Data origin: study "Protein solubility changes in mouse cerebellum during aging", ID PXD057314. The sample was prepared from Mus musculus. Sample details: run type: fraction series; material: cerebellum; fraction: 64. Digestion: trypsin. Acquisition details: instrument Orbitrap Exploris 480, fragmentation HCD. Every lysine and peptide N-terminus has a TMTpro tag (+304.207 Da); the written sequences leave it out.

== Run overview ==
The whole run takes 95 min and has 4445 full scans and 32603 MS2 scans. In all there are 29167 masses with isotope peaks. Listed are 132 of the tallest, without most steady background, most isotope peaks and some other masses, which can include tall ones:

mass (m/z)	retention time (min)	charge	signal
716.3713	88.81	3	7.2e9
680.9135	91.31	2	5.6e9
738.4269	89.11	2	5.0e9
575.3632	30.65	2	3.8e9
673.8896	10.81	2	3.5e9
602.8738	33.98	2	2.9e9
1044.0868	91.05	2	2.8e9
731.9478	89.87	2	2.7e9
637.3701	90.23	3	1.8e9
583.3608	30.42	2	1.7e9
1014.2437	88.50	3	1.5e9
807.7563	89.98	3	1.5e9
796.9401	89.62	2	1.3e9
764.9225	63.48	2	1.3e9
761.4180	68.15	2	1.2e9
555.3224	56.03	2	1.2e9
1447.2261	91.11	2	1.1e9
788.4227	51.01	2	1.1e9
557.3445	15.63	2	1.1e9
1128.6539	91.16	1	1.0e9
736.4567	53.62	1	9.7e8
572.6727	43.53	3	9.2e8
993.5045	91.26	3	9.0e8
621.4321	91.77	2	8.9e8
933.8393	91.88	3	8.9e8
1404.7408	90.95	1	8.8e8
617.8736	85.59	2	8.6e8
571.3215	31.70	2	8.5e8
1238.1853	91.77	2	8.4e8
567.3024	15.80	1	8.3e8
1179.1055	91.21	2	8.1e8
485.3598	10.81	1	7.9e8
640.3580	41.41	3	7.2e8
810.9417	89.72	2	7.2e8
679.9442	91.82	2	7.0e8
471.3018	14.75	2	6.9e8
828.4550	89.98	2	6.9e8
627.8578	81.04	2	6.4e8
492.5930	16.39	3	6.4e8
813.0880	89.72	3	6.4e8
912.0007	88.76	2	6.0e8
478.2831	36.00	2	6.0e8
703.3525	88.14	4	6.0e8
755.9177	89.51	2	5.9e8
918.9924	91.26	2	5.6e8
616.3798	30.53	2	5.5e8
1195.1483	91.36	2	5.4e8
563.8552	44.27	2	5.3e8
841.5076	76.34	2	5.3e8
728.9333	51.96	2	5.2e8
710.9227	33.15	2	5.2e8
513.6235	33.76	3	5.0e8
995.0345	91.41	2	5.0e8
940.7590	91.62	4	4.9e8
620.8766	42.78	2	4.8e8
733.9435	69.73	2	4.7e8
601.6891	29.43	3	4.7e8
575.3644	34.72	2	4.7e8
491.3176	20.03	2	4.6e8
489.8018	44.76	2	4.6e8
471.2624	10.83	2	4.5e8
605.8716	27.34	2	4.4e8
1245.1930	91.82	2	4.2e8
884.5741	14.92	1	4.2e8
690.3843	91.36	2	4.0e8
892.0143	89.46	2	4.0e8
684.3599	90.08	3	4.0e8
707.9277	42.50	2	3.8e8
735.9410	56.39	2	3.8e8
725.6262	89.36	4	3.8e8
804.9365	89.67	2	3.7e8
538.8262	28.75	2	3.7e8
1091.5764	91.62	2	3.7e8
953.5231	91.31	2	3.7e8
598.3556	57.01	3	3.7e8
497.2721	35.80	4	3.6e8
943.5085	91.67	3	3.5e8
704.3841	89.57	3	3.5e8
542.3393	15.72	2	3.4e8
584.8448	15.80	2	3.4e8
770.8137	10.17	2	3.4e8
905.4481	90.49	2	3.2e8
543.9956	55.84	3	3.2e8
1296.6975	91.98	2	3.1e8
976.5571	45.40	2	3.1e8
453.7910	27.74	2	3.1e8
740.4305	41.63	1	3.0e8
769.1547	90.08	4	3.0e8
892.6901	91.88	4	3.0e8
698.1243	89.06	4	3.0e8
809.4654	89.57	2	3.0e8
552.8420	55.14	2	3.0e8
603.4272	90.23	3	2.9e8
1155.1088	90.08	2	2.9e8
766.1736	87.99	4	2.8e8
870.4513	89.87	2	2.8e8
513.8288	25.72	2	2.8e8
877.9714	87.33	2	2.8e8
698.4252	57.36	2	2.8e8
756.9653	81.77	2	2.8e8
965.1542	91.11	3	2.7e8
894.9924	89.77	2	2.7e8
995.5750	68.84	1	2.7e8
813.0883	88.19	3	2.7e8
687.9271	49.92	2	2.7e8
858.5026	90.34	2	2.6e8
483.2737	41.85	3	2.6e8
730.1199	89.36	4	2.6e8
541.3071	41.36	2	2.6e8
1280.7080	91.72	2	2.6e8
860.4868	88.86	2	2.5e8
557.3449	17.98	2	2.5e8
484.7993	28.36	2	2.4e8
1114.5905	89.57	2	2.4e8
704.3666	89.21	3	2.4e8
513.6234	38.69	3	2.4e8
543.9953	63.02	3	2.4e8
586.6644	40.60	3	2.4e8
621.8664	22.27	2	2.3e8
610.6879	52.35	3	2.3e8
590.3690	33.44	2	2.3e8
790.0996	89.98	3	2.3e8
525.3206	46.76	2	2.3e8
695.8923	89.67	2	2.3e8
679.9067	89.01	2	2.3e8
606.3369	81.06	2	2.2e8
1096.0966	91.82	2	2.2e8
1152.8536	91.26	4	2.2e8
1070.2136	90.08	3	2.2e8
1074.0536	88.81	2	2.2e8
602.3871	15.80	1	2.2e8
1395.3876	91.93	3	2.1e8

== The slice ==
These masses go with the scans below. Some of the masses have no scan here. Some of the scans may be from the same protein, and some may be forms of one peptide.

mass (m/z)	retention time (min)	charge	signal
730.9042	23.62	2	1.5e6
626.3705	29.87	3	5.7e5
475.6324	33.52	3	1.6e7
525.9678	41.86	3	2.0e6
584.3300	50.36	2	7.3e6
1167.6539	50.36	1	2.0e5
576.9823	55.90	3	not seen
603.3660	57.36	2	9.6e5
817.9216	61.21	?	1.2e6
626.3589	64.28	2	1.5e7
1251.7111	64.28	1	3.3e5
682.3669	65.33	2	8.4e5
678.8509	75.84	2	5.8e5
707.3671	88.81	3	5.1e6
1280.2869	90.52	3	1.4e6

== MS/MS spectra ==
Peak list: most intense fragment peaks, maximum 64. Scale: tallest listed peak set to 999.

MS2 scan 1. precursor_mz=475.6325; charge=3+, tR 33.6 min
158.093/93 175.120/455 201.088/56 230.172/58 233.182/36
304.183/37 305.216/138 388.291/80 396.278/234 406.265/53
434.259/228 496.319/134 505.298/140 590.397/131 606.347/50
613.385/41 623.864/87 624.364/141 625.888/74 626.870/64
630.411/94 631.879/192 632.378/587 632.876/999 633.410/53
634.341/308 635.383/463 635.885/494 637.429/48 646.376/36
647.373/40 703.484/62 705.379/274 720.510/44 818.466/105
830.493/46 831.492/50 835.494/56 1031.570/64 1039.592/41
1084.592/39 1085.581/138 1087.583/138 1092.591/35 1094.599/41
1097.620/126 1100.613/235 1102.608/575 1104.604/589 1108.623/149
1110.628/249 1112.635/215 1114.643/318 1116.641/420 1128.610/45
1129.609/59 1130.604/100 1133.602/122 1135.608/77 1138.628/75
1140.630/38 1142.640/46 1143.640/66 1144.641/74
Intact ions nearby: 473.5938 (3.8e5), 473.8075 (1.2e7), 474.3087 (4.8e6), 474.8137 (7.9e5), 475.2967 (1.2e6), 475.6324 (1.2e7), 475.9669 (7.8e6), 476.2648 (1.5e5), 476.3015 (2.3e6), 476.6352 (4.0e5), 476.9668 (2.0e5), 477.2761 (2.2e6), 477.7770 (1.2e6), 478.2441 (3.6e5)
Fragment annotation: y1 175.120, b3 634.341, b4 705.379, y4++ 396.278, b1 434.259, b2 505.298, cleaved tag 305.216, y6++ 496.319, y2-NH3 590.397, b5 818.466, y1-NH3 158.093, b6++ 625.888, y3-NH3 703.484, a1 406.265, a3 606.347, y3 720.510
Shortlist:
- EAEALKR - firm, 99%
From: Probable ATP-dependent RNA helicase DDX23 (Ddx23, D3Z0M9)

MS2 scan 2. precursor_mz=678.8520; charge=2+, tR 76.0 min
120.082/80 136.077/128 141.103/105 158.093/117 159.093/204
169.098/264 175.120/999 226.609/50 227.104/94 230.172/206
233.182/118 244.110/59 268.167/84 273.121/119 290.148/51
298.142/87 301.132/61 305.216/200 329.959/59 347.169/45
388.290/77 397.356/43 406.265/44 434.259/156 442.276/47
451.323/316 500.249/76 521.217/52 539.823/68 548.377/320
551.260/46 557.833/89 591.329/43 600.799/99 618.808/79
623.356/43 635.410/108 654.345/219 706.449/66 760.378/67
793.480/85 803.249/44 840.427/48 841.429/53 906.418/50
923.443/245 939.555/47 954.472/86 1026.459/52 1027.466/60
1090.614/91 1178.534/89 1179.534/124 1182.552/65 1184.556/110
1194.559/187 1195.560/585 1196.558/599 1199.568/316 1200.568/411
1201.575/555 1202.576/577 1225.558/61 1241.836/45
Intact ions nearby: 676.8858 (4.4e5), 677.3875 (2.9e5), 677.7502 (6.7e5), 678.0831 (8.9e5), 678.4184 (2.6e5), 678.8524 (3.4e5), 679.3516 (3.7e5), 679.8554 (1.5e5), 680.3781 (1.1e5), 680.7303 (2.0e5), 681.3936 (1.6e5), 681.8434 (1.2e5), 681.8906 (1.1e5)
Fragment annotation: y1 175.120, y7 923.443, b3 654.345, Imm-W 159.093, cleaved tag 305.216, b1 434.259, Imm-Y 136.077, y2-NH3 273.121, y1-NH3 158.093, b5 954.472, y4-NH3 500.249, y6 760.378, internal-YGWN 521.217, y2 290.148, y7-NH3 906.418, b4 840.427, a1 406.265
Shortlist:
- EYGWNLDR - firm, 99%
From: Protein phosphatase Slingshot homolog 2 (Ssh2, Q5SW75)

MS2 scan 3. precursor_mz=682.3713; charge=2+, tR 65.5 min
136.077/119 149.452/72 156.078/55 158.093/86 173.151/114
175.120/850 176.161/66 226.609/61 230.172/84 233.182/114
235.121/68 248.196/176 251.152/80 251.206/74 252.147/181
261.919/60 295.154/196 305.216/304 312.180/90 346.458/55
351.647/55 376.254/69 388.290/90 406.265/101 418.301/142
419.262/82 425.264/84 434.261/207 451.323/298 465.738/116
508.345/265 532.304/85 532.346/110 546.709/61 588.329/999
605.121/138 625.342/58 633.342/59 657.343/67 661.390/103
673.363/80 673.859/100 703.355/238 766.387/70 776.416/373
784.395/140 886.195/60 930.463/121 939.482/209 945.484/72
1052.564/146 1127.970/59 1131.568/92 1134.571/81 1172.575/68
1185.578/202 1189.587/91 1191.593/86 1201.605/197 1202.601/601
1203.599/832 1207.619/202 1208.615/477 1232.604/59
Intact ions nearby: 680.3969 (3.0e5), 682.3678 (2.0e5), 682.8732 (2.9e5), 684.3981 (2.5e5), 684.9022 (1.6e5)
Fragment annotation: y4 588.329, y1 175.120, b4 776.416, cleaved tag 305.216, y5 703.355, b5 939.482, y2-NH3 295.154, b6 1052.564, Imm-Y 136.077, b2 532.346, b3 661.390, precursor-NH3++ 673.859, y2 312.180, y1-NH3 158.093, y3 425.264, b1 419.262, precursor-H2O++ 673.363, y7 945.484
Shortlist:
- NIEDYIHR - firm, 99%
From: Probable ATP-dependent RNA helicase DDX23 (Ddx23, D3Z0M9)

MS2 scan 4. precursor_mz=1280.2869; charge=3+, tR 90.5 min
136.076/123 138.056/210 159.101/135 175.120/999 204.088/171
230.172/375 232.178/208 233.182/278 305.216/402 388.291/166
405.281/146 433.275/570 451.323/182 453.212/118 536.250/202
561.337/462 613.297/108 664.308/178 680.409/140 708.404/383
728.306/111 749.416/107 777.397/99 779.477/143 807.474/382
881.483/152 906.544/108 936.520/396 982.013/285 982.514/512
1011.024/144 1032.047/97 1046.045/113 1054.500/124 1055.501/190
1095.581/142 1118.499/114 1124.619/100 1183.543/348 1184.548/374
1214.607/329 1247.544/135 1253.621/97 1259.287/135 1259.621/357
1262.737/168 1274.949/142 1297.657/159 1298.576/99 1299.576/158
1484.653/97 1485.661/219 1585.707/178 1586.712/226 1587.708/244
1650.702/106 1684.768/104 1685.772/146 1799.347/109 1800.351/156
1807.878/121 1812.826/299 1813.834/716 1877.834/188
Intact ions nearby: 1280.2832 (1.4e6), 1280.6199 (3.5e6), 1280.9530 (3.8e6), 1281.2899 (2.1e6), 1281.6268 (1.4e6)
Fragment annotation: y1 175.120, b1 433.275, b11++ isotope 982.514, b2 561.337, cleaved tag 305.216, b5 936.520, b3 708.404, b4 807.474, y9-CH4SO isotope 1184.548, y9-CH4SO 1183.543, b7 1214.607, y15-CH4SO 1812.826, b11++ 982.013, y12-CH4SO 2nd isotope 1587.708, y12-CH4SO isotope 1586.712, y4-CH4SO 536.250, y12-CH4SO 1585.707, y5-CH4SO 664.308, y13-CH4SO isotope 1685.772, a1 405.281, a4 779.477, b14++ 1095.581, a3 680.409, y9 1247.544, y8-CH4SO 1054.500, Imm-Y 136.076, y3 453.212, y8 1118.499, b13++ 1046.045, y5 728.306, internal-DKNS 749.416, y13-CH4SO 1684.768, y6-CH4SO 777.397, y10-CH4SO 1298.576, y11-CH4SO 1484.653
Shortlist:
- QQFVEYDKNSDGAVTWDEYNIQM[+15.9949]YDR - firm, 99%
From: Reticulocalbin-2 (Rcn2, Q8BP92)

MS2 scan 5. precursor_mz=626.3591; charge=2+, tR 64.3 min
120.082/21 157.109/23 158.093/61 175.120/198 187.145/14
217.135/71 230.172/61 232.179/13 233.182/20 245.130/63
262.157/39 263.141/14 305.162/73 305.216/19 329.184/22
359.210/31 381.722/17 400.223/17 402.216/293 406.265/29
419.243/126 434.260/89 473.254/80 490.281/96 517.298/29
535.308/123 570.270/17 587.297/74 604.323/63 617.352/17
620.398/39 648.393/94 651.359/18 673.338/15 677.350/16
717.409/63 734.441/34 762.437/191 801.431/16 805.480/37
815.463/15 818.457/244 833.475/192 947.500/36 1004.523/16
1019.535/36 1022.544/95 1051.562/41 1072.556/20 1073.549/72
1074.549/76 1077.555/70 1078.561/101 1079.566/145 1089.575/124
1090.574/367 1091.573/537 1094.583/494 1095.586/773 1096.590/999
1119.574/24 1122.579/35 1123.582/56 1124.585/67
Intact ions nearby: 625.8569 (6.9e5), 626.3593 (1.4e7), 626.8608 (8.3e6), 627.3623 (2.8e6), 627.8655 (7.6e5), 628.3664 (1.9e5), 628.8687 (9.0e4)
Fragment annotation: y3-NH3 402.216, y7 818.457, y1 175.120, b5 833.475, b4 762.437, y3 419.243, b2 535.308, y4 490.281, b3 648.393, b1 434.260, y4-NH3 473.254, y5-NH3 587.297, y2-NH3 305.162, y5 604.323, y6 717.409, y1-NH3 158.093, a3 620.398, a5 805.480, a4 734.441, y6++ 359.210, b2-H2O 517.298, a1 406.265, y1-H2O 157.109, internal-TIN 329.184, Imm-F 120.082, cleaved tag 305.216, internal-TINA 400.223, precursor-H2O++ 617.352, y7-NH3 801.431, b5-H2O 815.463
Shortlist:
- ETINAPFR - firm, 99%
From: Leukocyte elastase inhibitor B (Serpinb1b, Q8VHP7)

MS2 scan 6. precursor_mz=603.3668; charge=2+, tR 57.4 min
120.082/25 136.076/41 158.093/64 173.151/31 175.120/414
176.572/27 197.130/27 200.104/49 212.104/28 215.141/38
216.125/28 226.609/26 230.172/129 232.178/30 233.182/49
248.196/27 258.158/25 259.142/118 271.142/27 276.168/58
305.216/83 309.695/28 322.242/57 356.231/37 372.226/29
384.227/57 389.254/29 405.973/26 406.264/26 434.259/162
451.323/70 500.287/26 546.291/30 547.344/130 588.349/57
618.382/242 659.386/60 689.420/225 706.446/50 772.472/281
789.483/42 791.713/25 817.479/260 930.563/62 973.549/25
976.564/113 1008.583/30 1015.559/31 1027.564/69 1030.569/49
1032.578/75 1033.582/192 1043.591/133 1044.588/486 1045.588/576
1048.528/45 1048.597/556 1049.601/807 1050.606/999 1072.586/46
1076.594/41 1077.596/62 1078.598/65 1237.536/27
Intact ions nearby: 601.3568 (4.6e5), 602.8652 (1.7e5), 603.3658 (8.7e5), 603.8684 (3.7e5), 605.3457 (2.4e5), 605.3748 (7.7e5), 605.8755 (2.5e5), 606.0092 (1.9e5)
Fragment annotation: y1 175.120, y7 772.472, b5 817.479, b3 618.382, b4 689.420, b1 434.259, b2 547.344, y2-NH3 259.142, cleaved tag 305.216, y1-NH3 158.093, b6 930.563, y6 659.386, y2 276.168, y5 588.349, internal-LAAQ 384.227, a5 789.483, y3-NH3 372.226, y3 389.254, internal-AAQ 271.142, y4-NH3 500.287, a1 406.264, y2-H2O 258.158
Shortlist:
- ELAAQITR - firm, 99%
From: alpha-1,2-Mannosidase (Man1c1, Q6NXK9)

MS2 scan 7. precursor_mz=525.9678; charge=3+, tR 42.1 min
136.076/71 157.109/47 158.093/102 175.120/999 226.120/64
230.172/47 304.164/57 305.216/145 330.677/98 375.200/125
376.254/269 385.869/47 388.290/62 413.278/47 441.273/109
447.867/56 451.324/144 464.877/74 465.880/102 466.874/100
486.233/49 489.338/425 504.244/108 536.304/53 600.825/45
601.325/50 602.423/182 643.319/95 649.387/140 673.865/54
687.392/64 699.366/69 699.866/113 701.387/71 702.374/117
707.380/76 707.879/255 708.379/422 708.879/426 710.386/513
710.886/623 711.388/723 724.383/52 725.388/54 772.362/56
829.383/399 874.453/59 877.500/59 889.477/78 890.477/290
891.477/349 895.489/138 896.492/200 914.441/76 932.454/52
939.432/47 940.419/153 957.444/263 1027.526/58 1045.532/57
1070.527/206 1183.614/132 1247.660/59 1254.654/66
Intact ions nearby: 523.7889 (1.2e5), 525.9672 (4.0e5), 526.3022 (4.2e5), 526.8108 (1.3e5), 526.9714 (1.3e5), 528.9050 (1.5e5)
Fragment annotation: y1 175.120, b2 489.338, y7-NH3 829.383, b1 376.254, y8-NH3 957.444, y9-NH3 1070.527, b3 602.423, cleaved tag 305.216, y10-NH3 1183.614, y3 375.200, y4 504.244, y1-NH3 158.093, y5++ 330.677, y5-NH3 643.319, b10++ 701.387, y2 304.164, y6-NH3 772.362, y10++ isotope 601.325, y4-H2O 486.233, y1-H2O 157.109, y10++ 600.825
Shortlist:
- ALLQGEREAER - firm, 99%
From: Pleckstrin homology-like domain family B member 1 (Phldb1, Q6PDH0)

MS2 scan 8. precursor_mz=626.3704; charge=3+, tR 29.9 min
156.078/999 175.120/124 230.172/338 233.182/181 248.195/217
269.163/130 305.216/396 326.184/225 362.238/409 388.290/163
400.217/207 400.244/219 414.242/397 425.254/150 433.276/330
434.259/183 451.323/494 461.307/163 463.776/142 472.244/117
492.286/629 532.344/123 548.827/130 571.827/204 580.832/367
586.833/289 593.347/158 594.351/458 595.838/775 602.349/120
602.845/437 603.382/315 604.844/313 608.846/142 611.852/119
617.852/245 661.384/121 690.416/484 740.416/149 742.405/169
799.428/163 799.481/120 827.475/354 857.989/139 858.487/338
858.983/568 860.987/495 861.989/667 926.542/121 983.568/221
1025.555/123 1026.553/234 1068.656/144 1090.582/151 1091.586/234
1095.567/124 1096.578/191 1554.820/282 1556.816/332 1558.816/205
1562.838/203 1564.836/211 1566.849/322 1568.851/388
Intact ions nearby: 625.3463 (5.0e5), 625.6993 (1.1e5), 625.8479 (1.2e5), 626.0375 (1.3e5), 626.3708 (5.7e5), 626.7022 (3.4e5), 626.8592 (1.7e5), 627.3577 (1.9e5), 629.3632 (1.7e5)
Fragment annotation: y1 451.323, cleaved tag 305.216, b6-H2O++ 617.852, b1 434.259, y4 740.416
Shortlist:
- EAAEKDSSK - speculative, 30%
From: Cdc42 effector protein 4 (Cdc42ep4, Q9JM96), if the peptide is right

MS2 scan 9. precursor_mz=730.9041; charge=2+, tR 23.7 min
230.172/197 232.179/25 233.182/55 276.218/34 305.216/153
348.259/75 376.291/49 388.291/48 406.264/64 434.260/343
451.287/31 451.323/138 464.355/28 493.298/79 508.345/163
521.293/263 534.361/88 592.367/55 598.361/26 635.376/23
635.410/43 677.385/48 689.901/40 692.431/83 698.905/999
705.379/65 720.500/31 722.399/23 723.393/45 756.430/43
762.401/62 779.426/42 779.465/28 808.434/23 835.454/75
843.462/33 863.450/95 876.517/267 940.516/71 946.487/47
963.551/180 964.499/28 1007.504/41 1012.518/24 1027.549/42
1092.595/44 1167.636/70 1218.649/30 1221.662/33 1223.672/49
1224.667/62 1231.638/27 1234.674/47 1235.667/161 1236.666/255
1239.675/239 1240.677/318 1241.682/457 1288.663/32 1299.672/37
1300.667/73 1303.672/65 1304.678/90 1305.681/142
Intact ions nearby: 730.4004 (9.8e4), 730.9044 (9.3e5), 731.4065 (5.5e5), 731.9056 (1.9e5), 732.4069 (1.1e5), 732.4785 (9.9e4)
Fragment annotation: precursor-CH4SO++ 698.905, b1 434.260, y6-CH4SO 876.517, b2 521.293, y7-CH4SO 963.551, cleaved tag 305.216, y1 451.323, b6 863.450, y2-CH4SO 534.361, y4-CH4SO 692.431, a2 493.298, a6 835.454, y6 940.516, b4 705.379, a1 406.264, b5 762.401, a4 677.385, b7-CH4SO 946.487, y4 756.430, y3-CH4SO 635.410, y7 1027.549, y5 843.462, y5-CH4SO 779.465, y2 598.361
Shortlist:
- ESPSGTM[+15.9949]K - firm, 99%
From: Acylamino-acid-releasing enzyme (Apeh, Q8R146)

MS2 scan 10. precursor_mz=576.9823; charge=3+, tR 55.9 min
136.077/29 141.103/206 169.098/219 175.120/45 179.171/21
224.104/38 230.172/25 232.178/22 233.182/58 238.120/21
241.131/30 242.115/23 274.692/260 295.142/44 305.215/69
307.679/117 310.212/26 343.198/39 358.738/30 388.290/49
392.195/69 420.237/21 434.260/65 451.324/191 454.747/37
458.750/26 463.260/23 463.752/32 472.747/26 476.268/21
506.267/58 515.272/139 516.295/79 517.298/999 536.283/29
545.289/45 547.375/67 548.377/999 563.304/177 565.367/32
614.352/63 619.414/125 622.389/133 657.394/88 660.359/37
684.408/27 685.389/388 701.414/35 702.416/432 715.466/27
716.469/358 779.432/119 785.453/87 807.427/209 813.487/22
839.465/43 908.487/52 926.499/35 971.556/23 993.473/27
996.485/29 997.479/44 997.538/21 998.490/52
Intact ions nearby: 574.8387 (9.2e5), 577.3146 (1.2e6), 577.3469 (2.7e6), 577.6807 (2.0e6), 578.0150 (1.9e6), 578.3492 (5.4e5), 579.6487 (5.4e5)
Fragment annotation: b4 807.427, y1 451.324, b2 563.304, y3 622.389, a4 779.432, y4 785.453, cleaved tag 305.215, b1 434.260, b2-H2O 545.289, b3 660.359, y2 565.367, Imm-Y 136.077, b5++ 472.747
Shortlist:
- EEPFHYGNK - good, 90%
From: Prickle-like protein 2 (Prickle2, Q80Y24)

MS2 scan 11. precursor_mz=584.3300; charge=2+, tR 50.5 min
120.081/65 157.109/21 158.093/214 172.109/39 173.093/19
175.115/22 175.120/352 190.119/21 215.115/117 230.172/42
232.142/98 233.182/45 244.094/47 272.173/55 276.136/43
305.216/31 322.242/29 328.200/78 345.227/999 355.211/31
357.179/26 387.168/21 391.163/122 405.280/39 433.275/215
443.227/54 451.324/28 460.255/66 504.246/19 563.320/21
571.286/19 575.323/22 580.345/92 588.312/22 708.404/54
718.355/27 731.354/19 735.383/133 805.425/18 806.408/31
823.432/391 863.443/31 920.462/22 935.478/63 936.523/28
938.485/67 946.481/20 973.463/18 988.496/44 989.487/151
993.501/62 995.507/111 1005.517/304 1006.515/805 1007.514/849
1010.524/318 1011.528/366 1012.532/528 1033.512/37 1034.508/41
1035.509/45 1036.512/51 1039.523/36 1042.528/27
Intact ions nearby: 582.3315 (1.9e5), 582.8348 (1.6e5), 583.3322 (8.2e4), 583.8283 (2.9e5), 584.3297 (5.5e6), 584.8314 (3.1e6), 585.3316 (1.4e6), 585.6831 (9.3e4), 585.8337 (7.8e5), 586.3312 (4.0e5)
Fragment annotation: y3 345.227, b4 823.432, y1 175.120, b1 433.275, y1-NH3 158.093, y6 735.383, internal-FQD 391.163, y2-NH3 215.115, y2 232.142, b2 580.345, y3-NH3 328.200, y4 460.255, Imm-F 120.081, y4-NH3 443.227, b3 708.404, internal-QD 244.094, internal-FQ 276.136, a1 405.280, cleaved tag 305.216, b4-NH3 806.408, b5 936.523, y6-NH3 718.355, internal-QDL 357.179, precursor-H2O++ 575.323, y5 588.312, b2-NH3 563.320, y1-H2O 157.109, y5-NH3 571.286, internal-FQDL 504.246, b4-H2O 805.425
Shortlist:
- QFQDLGR - firm, 99%
From: Probable ATP-dependent RNA helicase DDX23 (Ddx23, D3Z0M9)

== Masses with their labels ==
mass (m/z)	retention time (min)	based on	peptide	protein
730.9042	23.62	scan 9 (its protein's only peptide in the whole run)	ESPSGTM[+15.9949]K	Apeh (rests on one peptide)
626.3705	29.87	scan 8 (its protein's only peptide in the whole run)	EAAEKDSSK (only a guess)	Cdc42ep4, if the peptide is right (rests on one peptide)
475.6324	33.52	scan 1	EAEALKR	Ddx23
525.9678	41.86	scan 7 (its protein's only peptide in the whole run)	ALLQGEREAER	Phldb1 (rests on one peptide)
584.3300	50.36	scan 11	QFQDLGR	Ddx23
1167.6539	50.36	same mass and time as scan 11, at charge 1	QFQDLGR	Ddx23
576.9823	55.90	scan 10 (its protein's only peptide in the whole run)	EEPFHYGNK	Prickle2 (rests on one peptide)
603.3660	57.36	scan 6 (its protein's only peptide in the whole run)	ELAAQITR	Man1c1 (rests on one peptide)
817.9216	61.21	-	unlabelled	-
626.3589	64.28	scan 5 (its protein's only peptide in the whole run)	ETINAPFR	Serpinb1b (rests on one peptide)
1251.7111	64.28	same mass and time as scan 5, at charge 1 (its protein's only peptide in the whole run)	ETINAPFR	Serpinb1b (rests on one peptide)
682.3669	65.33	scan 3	NIEDYIHR	Ddx23
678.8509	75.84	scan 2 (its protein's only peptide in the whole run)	EYGWNLDR	Ssh2 (rests on one peptide)
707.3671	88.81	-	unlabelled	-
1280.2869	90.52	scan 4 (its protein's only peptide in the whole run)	QQFVEYDKNSDGAVTWDEYNIQM[+15.9949]YDR	Rcn2 (rests on one peptide)

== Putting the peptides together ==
- Scans 1, 3 and 11: 3 peptides of Probable ATP-dependent RNA helicase DDX23 (Ddx23, D3Z0M9). These scans cover residues 169-175, 196-202 and 743-750 of its 819 residues.